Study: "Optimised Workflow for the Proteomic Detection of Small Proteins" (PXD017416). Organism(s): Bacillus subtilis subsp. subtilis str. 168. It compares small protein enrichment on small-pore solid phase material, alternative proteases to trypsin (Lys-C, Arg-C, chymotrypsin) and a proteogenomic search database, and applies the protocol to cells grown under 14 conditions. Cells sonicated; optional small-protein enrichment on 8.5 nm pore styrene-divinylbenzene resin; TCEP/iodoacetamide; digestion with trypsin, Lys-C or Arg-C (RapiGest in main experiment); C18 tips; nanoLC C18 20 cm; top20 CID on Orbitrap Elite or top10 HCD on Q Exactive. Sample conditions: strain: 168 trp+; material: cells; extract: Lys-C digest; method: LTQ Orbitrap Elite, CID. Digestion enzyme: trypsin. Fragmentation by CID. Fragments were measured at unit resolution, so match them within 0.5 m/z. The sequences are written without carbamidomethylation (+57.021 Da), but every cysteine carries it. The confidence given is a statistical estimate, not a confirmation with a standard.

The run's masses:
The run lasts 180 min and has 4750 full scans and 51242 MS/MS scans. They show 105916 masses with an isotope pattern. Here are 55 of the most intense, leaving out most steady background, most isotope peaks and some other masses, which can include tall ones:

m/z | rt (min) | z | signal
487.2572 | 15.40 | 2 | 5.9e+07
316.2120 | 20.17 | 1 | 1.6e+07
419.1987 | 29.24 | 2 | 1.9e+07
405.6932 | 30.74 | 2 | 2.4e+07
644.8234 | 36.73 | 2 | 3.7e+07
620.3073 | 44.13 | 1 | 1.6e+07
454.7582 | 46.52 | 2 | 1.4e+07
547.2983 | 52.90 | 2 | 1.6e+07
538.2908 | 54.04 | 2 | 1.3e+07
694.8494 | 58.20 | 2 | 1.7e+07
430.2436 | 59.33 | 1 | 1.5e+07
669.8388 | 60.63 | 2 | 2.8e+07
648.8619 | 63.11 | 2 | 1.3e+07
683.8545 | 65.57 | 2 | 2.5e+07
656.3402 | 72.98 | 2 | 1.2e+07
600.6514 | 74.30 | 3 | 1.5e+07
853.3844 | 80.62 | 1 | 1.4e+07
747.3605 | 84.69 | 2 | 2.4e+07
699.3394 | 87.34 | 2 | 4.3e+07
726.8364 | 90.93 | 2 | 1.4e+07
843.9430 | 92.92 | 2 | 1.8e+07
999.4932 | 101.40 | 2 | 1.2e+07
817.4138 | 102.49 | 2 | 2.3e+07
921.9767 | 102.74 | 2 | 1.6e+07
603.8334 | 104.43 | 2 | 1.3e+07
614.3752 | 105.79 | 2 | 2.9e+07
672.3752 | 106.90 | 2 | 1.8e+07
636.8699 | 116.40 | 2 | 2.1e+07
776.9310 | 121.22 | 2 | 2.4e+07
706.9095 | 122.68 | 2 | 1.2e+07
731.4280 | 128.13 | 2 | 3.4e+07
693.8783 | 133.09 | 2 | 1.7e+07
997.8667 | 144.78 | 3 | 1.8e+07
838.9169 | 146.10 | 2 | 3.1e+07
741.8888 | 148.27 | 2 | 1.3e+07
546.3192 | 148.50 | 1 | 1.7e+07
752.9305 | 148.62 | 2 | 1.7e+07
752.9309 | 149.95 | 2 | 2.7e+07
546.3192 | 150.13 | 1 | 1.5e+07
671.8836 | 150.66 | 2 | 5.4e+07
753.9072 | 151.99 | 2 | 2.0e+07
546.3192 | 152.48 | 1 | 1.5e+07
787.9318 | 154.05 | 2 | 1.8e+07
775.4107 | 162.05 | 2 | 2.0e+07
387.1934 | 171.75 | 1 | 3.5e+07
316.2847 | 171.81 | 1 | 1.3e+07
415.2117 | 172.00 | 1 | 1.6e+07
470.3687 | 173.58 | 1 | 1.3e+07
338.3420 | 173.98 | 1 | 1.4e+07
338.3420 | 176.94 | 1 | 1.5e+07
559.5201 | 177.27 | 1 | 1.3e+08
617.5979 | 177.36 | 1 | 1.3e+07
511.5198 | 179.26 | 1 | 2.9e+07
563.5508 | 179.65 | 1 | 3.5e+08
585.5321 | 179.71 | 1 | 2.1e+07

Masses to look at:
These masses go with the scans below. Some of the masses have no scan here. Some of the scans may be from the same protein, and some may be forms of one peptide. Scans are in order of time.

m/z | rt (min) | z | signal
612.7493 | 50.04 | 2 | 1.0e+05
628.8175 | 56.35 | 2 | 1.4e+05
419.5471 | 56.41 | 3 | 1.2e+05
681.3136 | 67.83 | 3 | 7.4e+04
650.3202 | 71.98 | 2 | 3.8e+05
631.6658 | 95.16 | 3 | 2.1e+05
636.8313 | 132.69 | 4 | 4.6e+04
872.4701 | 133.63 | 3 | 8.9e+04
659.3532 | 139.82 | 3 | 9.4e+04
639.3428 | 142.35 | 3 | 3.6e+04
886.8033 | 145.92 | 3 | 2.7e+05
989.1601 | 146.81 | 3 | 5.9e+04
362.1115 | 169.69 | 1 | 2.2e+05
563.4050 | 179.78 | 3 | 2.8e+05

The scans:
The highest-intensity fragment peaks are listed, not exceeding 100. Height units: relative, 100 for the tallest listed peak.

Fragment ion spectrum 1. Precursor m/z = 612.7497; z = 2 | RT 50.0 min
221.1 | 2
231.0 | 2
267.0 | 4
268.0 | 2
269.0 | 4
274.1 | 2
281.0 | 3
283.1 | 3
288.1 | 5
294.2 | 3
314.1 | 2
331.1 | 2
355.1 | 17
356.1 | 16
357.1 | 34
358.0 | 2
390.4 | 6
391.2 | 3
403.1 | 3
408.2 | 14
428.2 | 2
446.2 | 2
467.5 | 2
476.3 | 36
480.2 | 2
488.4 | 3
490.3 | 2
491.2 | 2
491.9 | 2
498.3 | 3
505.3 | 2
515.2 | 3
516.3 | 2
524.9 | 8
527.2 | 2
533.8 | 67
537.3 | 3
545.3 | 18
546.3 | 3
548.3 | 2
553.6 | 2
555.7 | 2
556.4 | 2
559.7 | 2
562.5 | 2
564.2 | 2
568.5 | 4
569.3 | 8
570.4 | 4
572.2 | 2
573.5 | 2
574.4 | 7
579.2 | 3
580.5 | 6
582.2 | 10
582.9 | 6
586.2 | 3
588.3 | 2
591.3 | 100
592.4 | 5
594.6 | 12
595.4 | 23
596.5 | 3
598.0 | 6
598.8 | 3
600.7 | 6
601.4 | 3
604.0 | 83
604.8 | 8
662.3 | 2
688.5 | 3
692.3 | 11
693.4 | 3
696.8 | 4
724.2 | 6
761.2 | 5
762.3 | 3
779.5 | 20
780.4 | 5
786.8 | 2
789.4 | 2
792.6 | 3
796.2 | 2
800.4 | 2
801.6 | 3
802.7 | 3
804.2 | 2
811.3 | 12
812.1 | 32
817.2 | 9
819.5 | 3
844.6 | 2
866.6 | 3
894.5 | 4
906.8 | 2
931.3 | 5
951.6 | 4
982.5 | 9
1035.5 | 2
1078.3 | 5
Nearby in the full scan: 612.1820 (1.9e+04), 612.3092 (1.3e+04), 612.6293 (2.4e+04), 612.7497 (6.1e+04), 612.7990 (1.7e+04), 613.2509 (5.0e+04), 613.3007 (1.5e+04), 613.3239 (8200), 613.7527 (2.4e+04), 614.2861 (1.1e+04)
Peak identities:
y2 +FK	294.2
y3 +N	408.2
y4 +H	545.3
y5 +F	692.3
y6 +S	779.5
y7 +D	894.5
y8 2+ +G	476.3
y9 2+ +D	533.8
b2 +(+43.01)-DD	274.1
b3 +G	331.1
b4 +D	446.2
b7 +SFH	817.2
b8 +N	931.3
b9 +F	1078.3
b4-H2O	428.2
b5-H2O	515.2
p-H2O 2+	604.0
y4 iso1	546.3
y5 iso1	693.4
y6 iso1	780.4
Best hit: (+43.01)-DDGDSFHNFK, 80%
Protein: Lipoate-protein ligase LplJ (lplJ, O07608), if the peptide is right

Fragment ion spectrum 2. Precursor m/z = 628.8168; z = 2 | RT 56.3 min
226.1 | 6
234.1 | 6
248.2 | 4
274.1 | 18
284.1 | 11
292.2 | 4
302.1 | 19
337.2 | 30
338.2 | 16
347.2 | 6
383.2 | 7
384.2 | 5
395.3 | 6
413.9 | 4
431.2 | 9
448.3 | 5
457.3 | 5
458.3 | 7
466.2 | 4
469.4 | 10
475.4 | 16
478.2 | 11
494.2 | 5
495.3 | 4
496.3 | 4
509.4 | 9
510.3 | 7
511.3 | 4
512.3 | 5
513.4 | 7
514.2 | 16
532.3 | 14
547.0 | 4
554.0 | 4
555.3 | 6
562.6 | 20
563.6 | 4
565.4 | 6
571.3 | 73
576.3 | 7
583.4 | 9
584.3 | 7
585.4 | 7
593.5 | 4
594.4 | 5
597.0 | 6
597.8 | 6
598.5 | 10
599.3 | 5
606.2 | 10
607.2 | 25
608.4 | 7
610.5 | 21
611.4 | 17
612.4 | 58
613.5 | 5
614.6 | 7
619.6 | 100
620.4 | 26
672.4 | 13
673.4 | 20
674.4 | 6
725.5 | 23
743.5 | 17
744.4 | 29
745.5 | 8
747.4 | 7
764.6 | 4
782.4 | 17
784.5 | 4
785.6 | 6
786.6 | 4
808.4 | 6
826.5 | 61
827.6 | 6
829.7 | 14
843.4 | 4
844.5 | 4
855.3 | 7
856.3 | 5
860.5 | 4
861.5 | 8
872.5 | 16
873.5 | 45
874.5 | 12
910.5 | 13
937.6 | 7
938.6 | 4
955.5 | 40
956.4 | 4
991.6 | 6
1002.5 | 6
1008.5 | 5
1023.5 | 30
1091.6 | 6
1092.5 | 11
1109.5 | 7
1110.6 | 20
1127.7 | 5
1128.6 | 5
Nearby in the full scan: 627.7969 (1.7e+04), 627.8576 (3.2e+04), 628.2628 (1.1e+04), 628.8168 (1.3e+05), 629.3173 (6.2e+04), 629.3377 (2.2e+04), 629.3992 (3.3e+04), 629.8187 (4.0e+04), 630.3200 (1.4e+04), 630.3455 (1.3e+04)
Peak identities:
y2 +SK	234.1
y3 +I	347.2
y4 +Q	475.4
y5 +H	612.4
y6 +I	725.5
y7 +T	826.5
y8 +E	955.5
y8 2+	478.2
y9 2+ +W	571.3
b2 +DW	302.1
b3 +E	431.2
b4 +T	532.3
b6 +IH	782.4
b7 +Q	910.5
b8 +I	1023.5
b9 +S	1110.6
y4-H2O	457.3
y4-NH3	458.3
y5-H2O	594.4
y7-H2O	808.4
y8-H2O	937.6
b2-H2O	284.1
b4-H2O	514.2
b9-H2O	1092.5
a2	274.1
p-H2O 2+	619.6
y5 iso1	613.5
y7 iso1	827.6
y8 iso1	956.4
Best hit: DWETIHQISK, 99%
Protein: Lipoate-protein ligase LplJ (lplJ, O07608)

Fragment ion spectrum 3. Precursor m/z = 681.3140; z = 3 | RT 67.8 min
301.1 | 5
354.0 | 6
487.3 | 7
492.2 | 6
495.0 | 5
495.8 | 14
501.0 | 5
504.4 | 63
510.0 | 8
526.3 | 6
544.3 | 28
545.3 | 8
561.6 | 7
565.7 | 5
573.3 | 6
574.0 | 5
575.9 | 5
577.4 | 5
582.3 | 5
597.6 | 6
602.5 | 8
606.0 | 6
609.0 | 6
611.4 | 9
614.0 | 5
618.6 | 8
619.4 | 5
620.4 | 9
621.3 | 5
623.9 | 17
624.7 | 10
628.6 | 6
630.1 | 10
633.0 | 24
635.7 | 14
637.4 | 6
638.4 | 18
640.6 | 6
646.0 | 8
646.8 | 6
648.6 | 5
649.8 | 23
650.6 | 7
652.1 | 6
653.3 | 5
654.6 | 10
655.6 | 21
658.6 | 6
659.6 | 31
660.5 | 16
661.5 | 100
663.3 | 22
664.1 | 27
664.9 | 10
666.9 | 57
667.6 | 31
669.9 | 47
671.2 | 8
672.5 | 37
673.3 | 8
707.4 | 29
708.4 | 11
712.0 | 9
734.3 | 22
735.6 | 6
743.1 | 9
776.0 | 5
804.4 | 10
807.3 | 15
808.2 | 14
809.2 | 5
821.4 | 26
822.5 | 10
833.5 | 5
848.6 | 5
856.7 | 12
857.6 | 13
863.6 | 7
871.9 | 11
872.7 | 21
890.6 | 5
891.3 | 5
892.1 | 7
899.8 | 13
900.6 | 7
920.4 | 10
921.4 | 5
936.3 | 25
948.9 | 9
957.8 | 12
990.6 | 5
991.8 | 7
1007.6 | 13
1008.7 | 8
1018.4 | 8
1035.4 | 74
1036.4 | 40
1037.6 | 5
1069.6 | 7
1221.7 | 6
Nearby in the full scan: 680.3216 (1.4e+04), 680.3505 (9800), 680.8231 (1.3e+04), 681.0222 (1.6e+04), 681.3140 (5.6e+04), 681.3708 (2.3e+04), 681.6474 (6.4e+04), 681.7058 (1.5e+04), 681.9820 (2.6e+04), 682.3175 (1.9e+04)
Peak identities:
y4	487.3
y5 +G	544.3
y6 +Y	707.4
y7 +N	821.4
y8 +W	1007.6
y8 2+	504.4
y11 2+ +NWD	712.0
y12 2+ +Q	776.0
y13 2+ +Y	857.6
b3 +(+43.01)-ERY	492.2
b4 +Q	620.4
b5 +N	734.3
b6 +W	920.4
b7 +D	1035.4
b8 +W	1221.7
b8 2+	611.4
b12 2+	856.7
b13 2+ +S	899.8
b14 3+ +P	633.0
y5-H2O	526.3
y7-NH3	804.4
b7-NH3	1018.4
y5 iso1	545.3
y6 iso1	708.4
y7 iso1	822.5
b6 iso1	921.4
y8 iso1	1008.7
b7 iso1	1036.4
Best hit: (+43.01)-ERYQNWDWNYGRSPK, 80%
Protein: Lipoate-protein ligase LplJ (lplJ, O07608), if the peptide is right

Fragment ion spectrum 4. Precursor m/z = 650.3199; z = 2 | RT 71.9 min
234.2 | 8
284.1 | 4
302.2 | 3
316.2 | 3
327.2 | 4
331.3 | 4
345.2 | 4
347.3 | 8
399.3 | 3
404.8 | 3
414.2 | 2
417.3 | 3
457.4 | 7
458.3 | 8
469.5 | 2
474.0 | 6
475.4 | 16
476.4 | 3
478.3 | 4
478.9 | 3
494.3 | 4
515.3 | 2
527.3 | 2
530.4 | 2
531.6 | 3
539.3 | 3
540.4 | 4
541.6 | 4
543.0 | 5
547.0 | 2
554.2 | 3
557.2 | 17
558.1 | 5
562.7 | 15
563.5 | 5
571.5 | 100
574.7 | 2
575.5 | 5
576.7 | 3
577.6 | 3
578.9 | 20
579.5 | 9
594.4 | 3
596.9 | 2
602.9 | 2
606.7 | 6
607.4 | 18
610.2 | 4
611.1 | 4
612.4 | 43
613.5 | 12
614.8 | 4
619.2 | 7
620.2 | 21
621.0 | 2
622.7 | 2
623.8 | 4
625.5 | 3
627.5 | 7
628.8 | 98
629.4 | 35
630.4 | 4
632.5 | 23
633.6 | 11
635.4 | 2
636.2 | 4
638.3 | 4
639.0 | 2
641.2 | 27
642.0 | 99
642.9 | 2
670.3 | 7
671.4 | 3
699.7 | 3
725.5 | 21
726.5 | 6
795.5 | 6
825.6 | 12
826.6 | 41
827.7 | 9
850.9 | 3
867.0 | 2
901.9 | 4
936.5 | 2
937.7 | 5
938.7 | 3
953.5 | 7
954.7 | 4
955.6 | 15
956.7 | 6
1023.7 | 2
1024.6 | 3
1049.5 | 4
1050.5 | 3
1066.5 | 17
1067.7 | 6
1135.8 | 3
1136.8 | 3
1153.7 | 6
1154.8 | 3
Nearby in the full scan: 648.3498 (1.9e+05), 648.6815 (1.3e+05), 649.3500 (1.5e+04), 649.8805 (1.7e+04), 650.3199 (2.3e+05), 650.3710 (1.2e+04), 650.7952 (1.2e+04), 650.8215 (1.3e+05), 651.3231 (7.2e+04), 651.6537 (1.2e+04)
Compared with scan 2, this peptide measures about 43.01 Da heavier. The peaks in common include scan 2's y2, y3, y4, y5, y6, y7, y8 and y9 2+. Shifted by that mass: that scan's b2 to 345.2, b6 to 825.6, b7 to 953.5, b8 to 1066.5, b9 to 1153.7.
Peak identities:
y2 +SK	234.2
y3 +I	347.3
y4 +Q	475.4
y5 +H	612.4
y6 +I	725.5
y7 +T	826.6
y8 +E	955.6
y9 2+ +W	571.5
b2 +(+43.01)-DW	345.2
b6	825.6
b7 +Q	953.5
b8 +I	1066.5
b9 +S	1153.7
y4-H2O	457.4
y4-NH3	458.3
y5-H2O	594.4
y8-H2O	937.7
b2-H2O	327.2
b4-H2O	557.2
b5-H2O	670.3
b7-NH3	936.5
b8-NH3	1049.5
p-H2O 2+	641.2
y4 iso1	476.4
b4-H2O iso1	558.1
y5 iso1	613.5
b5-H2O iso1	671.4
y6 iso1	726.5
y7 iso1	827.7
b7 iso1	954.7
y8 iso1	956.7
b8-NH3 iso1	1050.5
b8 iso1	1067.7
b9 iso1	1154.8
Best hit: (+43.01)-DWETIHQISK, 80%
Protein: Lipoate-protein ligase LplJ (lplJ, O07608), if the peptide is right

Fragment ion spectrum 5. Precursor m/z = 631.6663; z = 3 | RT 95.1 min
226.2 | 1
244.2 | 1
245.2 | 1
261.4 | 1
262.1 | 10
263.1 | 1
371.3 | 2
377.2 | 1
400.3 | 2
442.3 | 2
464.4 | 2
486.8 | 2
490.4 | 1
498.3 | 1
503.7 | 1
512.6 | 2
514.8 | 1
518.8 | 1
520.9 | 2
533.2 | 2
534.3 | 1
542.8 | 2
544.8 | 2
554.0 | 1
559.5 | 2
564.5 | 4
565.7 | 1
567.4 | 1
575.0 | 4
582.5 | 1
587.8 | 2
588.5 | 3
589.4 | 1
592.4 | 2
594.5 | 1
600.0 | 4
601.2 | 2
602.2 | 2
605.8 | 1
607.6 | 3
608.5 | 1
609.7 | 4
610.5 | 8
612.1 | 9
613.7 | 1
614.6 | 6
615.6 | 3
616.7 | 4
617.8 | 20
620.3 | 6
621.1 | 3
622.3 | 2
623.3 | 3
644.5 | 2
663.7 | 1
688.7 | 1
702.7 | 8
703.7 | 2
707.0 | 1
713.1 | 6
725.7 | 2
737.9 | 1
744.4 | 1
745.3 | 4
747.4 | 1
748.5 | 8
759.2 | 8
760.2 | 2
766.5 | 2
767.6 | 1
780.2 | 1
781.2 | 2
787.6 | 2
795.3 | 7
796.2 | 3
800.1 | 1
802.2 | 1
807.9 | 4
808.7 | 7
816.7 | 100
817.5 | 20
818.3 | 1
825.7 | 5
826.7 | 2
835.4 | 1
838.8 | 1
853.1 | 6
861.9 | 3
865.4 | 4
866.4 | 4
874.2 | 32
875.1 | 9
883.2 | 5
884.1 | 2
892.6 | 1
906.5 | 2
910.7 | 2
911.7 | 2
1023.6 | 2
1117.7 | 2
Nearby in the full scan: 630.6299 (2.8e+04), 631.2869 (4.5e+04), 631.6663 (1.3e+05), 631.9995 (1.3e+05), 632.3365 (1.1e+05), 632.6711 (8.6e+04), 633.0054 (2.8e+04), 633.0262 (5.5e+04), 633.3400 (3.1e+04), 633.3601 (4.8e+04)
Peak identities:
y2 +DK	262.1
y6	766.5
y14 2+	825.7
b8 2+	464.4
b10 2+ +IS	564.5
b12 2+ +EF	702.7
b13 2+ +L	759.2
b14 2+ +D	816.7
b15 2+ +D	874.2
y11-NH3 2+	617.8
y6 iso1	767.6
Best hit: (+43.01)-SIRSRVANISEFLDDK, 85%
Protein: Lipoate-protein ligase LplJ (lplJ, O07608)

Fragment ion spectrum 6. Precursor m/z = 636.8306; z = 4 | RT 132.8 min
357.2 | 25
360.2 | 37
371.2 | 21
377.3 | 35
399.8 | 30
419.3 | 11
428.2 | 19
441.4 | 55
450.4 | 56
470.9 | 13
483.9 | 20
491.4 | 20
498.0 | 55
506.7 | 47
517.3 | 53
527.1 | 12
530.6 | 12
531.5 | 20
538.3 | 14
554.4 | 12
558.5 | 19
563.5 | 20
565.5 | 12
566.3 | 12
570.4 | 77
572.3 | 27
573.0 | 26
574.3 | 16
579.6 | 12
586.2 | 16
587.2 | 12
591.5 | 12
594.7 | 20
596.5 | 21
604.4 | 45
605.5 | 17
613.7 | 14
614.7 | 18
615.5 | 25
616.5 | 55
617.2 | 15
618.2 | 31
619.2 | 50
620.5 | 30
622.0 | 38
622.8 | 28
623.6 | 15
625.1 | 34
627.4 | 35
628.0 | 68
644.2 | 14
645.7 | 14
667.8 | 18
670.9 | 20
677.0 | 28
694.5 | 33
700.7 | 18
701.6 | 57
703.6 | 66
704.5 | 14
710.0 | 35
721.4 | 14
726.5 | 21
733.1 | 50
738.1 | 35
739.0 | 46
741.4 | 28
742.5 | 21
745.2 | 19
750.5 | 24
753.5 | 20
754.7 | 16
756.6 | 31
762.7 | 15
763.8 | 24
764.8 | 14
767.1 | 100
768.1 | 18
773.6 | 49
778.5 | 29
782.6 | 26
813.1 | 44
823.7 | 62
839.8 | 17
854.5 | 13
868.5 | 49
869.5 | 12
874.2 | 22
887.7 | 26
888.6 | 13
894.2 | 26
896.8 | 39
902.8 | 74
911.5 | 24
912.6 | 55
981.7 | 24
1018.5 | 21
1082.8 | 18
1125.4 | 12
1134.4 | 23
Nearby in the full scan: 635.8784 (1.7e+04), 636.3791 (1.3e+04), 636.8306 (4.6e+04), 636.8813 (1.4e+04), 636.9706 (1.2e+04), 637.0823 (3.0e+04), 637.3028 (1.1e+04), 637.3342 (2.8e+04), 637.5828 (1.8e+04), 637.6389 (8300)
Peak identities:
y6	616.5
y7 +H	753.5
y8 +D	868.5
y9 +I	981.7
y11 2+ +SA	570.4
y12 2+ +D	628.0
y13 2+ +F	701.6
y14 2+ +M	767.1
y15 2+ +L	823.7
y16 2+ +T	874.2
y17 2+ +G	902.8
b5	604.4
b6 +H	741.4
b6 2+	371.2
b7 2+ +G	399.8
b8 2+ +T	450.4
b12 2+	703.6
b14 2+ +SA	782.6
b16 2+ +ID	896.8
y5 or b4	517.3
b5 iso1	605.5
y8 iso1	869.5
Best hit: (+43.01)-GRIFSHGTLMFDSAIDHVVSALK, 75%
Protein: Lipoate-protein ligase LplJ (lplJ, O07608), if the peptide is right

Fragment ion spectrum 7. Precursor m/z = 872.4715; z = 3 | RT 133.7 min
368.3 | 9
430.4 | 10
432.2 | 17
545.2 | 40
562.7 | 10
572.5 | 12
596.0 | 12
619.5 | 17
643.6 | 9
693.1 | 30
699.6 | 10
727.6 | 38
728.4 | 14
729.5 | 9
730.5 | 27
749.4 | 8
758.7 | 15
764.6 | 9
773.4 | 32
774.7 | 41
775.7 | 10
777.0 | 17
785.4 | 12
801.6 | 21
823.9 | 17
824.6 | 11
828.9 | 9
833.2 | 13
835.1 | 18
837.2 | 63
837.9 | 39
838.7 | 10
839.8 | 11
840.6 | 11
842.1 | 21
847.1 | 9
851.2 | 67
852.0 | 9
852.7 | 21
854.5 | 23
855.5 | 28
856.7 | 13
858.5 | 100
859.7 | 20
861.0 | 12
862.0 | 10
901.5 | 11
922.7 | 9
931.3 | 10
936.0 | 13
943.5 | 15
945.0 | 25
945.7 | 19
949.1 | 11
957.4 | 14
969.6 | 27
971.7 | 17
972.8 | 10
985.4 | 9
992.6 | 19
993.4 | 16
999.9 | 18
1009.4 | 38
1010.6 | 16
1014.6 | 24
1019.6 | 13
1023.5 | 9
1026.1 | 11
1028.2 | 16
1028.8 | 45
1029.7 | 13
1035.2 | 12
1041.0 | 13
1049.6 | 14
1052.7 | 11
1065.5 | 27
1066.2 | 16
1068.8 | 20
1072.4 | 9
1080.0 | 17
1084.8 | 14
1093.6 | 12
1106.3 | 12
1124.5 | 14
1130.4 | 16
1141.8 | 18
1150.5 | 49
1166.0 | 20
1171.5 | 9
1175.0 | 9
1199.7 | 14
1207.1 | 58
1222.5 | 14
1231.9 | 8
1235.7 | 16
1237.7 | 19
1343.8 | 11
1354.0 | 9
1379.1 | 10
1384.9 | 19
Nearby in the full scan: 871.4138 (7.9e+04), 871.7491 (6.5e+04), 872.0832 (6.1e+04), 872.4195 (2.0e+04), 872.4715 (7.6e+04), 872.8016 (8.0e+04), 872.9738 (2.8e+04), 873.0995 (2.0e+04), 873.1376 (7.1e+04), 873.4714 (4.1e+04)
Peak identities:
y4	430.4
y7 +PSI	727.6
y8 +Q	855.5
y9 +N	969.6
y11 +YV	1231.9
b9	1124.5
b10 +L	1237.7
b10 2+	619.5
b11 2+ +F	693.1
b12 2+ +Y	774.7
b13 2+ +V	823.9
b15 2+ +NQ	945.0
b18 2+ +PSI	1093.6
b19 2+ +I	1150.5
b20 2+ +I	1207.1
y7 iso1	728.4
Best hit: HLDPEQQYLLFYVNQPSIIIGK, 98%
Protein: Lipoate-protein ligase LplJ (lplJ, O07608)

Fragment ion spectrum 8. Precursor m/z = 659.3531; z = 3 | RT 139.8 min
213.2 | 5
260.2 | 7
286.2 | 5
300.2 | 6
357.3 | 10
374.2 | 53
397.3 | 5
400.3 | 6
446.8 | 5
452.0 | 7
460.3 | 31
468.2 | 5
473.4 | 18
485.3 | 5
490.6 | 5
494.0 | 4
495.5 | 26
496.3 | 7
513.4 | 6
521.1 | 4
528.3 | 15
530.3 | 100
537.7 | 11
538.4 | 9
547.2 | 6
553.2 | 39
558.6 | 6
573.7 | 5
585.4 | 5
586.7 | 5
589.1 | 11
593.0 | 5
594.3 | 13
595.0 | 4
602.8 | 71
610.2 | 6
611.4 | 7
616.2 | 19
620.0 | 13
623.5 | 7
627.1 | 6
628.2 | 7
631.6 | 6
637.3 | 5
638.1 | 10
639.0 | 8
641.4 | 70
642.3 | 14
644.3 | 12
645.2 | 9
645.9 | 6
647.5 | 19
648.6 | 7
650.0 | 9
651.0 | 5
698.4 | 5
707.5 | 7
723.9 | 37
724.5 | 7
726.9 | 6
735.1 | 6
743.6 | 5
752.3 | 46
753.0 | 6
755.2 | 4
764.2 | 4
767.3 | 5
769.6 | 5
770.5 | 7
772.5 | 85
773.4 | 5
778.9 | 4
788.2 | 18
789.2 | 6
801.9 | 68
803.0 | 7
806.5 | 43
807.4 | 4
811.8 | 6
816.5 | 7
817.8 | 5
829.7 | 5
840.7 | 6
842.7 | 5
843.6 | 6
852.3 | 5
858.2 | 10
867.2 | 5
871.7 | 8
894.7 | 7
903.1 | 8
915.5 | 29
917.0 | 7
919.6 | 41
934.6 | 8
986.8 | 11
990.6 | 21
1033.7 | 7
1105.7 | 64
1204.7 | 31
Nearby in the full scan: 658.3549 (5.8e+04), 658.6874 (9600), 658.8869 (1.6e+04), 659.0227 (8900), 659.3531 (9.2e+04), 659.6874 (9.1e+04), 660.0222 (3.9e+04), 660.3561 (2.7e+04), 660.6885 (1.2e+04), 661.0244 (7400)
Peak identities:
y2 +LK	260.2
y3 +N	374.2
y4 +V	473.4
y5 +G	530.3
y7 +LE	772.5
y8 +V	871.7
y9 +D	986.8
y9 2+	494.0
y16 2+	903.1
b5	707.5
b6 +V	806.5
b7 +I	919.6
b7 2+	460.3
b8 +A	990.6
b9 +D	1105.7
b9 2+	553.2
b10 +V	1204.7
b12 2+ +LE	723.9
b13 2+ +G	752.3
b14 2+ +V	801.9
b16 2+ +NL	915.5
y3-NH3	357.3
b10 2+ or y16 3+	602.8
y7 iso1	773.4
b6 iso1	807.4
Best hit: (+43.01)-QYERSVIADVLEGVNLK, 85%
Protein: Lipoate-protein ligase LplJ (lplJ, O07608)

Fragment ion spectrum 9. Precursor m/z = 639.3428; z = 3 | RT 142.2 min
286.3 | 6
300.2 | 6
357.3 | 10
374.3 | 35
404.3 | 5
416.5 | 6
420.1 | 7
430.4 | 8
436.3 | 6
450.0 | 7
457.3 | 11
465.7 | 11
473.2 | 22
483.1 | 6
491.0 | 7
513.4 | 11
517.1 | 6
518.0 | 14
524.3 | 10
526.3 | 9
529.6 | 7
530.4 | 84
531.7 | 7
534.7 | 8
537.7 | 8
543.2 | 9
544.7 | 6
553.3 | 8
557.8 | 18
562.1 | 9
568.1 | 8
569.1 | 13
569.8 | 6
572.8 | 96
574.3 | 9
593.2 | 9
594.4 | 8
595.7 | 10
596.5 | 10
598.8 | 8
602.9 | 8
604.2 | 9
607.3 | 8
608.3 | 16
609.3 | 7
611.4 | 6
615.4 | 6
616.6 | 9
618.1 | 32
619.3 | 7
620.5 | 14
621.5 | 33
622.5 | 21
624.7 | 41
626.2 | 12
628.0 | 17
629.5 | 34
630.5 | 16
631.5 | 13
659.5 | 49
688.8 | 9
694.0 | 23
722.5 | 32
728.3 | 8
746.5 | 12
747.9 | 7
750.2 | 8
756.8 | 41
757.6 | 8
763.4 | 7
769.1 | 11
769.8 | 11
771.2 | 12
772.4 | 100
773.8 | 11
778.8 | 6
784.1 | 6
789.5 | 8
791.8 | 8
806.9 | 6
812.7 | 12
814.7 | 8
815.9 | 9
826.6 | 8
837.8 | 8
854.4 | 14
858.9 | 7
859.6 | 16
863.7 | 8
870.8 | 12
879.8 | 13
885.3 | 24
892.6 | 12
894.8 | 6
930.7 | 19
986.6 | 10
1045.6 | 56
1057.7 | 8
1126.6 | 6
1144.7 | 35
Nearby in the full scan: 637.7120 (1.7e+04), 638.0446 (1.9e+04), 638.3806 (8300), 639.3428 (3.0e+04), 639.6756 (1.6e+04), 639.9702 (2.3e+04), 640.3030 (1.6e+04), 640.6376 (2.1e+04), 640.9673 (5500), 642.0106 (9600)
Compared with scan 8, this peptide measures about 60.03 Da lighter. The peaks in common include that scan's y3, y4, y5 and y9. Moved by the same mass: scan 8's b6 to 746.5, b7 to 859.6, b8 to 930.7, b9 to 1045.6, b10 to 1144.7.
Peak identities:
y3 +NLK	374.3
y4 +V	473.2
y5 +G	530.4
y6 +E	659.5
y8 2+ +VL	436.3
y9 +D	986.6
y10 +A	1057.7
y10 2+	529.6
y14 2+	756.8
b3 +(-17.03)-QYE	404.3
b6 +RSV	746.5
b7 +I	859.6
b8 +A	930.7
b8 2+	465.7
b9 +D	1045.6
b10 +V	1144.7
b10 2+	572.8
b11 2+ +L	629.5
b12 2+ +E	694.0
b13 2+ +G	722.5
y3-NH3	357.3
y5-NH3	513.4
b4-NH3	543.2
b10-H2O	1126.6
y7 or b14 2+	772.4
Best hit: (-17.03)-QYERSVIADVLEGVNLK, 99%
Protein: Lipoate-protein ligase LplJ (lplJ, O07608)

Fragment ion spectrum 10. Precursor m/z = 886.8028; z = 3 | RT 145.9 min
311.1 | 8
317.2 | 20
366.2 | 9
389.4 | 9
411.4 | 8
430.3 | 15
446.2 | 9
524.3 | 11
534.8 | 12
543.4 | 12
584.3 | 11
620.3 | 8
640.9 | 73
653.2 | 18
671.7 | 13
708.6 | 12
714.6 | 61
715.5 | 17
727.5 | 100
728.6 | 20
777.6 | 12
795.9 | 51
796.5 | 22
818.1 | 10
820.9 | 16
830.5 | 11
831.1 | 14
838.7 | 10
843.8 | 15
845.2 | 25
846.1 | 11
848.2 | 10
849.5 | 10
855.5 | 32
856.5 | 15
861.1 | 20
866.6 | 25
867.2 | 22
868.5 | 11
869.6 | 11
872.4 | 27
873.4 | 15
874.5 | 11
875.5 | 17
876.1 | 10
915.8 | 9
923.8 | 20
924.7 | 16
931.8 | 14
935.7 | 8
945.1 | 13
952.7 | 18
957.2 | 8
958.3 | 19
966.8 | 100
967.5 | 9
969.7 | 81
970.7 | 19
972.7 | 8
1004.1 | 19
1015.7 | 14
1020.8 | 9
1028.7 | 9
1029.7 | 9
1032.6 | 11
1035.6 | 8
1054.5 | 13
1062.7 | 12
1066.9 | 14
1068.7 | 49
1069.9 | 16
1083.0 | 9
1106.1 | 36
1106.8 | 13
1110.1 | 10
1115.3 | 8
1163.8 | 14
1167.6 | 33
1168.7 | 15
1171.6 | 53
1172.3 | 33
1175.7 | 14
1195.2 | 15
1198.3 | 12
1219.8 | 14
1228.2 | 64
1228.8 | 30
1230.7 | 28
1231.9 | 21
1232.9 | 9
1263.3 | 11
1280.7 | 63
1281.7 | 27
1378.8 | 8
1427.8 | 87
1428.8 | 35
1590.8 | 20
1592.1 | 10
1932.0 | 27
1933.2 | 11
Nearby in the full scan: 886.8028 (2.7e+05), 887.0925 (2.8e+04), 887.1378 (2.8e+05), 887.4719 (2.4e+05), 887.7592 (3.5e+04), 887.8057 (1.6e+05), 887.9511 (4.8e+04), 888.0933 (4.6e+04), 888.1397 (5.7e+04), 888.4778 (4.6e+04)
Peak identities: nothing assigned
Best hit: none found

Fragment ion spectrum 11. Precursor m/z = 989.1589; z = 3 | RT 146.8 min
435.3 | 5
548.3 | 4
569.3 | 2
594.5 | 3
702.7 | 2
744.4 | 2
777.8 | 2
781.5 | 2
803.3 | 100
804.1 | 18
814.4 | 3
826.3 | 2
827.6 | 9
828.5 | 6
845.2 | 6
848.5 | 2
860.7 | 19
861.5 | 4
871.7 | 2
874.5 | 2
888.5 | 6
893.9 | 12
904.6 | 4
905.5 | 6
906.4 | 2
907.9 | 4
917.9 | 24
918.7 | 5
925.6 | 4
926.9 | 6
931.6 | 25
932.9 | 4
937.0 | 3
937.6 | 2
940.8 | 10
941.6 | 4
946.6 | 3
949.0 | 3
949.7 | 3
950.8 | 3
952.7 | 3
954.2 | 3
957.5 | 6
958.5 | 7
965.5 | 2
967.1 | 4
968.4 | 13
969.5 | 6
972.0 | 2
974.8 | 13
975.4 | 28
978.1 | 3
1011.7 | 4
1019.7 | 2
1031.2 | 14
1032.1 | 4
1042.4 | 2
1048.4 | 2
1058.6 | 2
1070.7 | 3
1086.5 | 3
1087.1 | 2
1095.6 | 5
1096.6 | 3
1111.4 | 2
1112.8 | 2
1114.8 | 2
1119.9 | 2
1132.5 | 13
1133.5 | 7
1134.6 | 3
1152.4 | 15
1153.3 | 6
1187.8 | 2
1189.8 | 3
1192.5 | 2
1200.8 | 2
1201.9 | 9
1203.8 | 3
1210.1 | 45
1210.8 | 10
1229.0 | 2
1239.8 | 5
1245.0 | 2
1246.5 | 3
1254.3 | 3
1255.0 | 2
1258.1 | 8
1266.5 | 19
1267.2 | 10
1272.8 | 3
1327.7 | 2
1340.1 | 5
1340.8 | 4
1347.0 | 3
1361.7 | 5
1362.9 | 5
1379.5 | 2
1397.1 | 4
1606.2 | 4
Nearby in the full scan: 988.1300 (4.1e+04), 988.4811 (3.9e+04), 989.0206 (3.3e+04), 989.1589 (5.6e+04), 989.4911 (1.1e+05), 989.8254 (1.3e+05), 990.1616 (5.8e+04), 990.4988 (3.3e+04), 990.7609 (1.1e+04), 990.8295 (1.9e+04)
Peak identities:
y4	569.3
y6 +EE	827.6
y7 +I	940.8
y8 +A	1011.7
y13 2+	803.3
y14 2+ +D	860.7
y15 2+ +N	917.9
y17 2+ +NI	1031.2
y19 2+ +NQ	1152.4
y20 2+ +D	1210.1
y21 2+ +I	1266.5
y22 3+ +F	893.9
y23 3+ +L	931.6
b3 +(+43.01)-MLF	435.3
b4 +I	548.3
b7 +DNQ	905.5
b8 +N	1019.7
b9 +I	1132.5
b11 +ND	1361.7
b7-NH3	888.5
y6 iso1	828.5
b7 iso1	906.4
y7 iso1	941.6
b9 iso1	1133.5
b11 iso1	1362.9
Best hit: (+43.01)-MLFIDNQNINDPRINLAIEEYCVK, 90%
Protein: Lipoate-protein ligase LplJ (lplJ, O07608)

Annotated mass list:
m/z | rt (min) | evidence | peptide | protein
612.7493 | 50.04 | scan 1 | (+43.01)-DDGDSFHNFK (uncertain) | lplJ, if the peptide is right
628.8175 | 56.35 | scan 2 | DWETIHQISK | lplJ
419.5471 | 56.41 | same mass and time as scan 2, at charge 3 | DWETIHQISK | lplJ
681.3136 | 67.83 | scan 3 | (+43.01)-ERYQNWDWNYGRSPK (uncertain) | lplJ, if the peptide is right
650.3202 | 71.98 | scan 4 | (+43.01)-DWETIHQISK (uncertain) | lplJ, if the peptide is right
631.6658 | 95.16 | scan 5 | (+43.01)-SIRSRVANISEFLDDK | lplJ
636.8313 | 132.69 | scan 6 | (+43.01)-GRIFSHGTLMFDSAIDHVVSALK (uncertain) | lplJ, if the peptide is right
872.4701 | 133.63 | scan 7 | HLDPEQQYLLFYVNQPSIIIGK | lplJ
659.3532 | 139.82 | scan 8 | (+43.01)-QYERSVIADVLEGVNLK | lplJ
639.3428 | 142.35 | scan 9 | (-17.03)-QYERSVIADVLEGVNLK | lplJ
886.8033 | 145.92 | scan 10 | no label | -
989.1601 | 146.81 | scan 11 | (+43.01)-MLFIDNQNINDPRINLAIEEYCVK | lplJ
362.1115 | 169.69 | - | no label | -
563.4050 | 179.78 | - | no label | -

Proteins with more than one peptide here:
- Scans 2, 5, 7, 8, 9 and 11: 5 peptides of Lipoate-protein ligase LplJ (lplJ, O07608). These scans cover residues 1-46, 177-192, 224-233 and 299-315 of its 331 residues. Scans 1, 3, 4 and 6 may belong here too.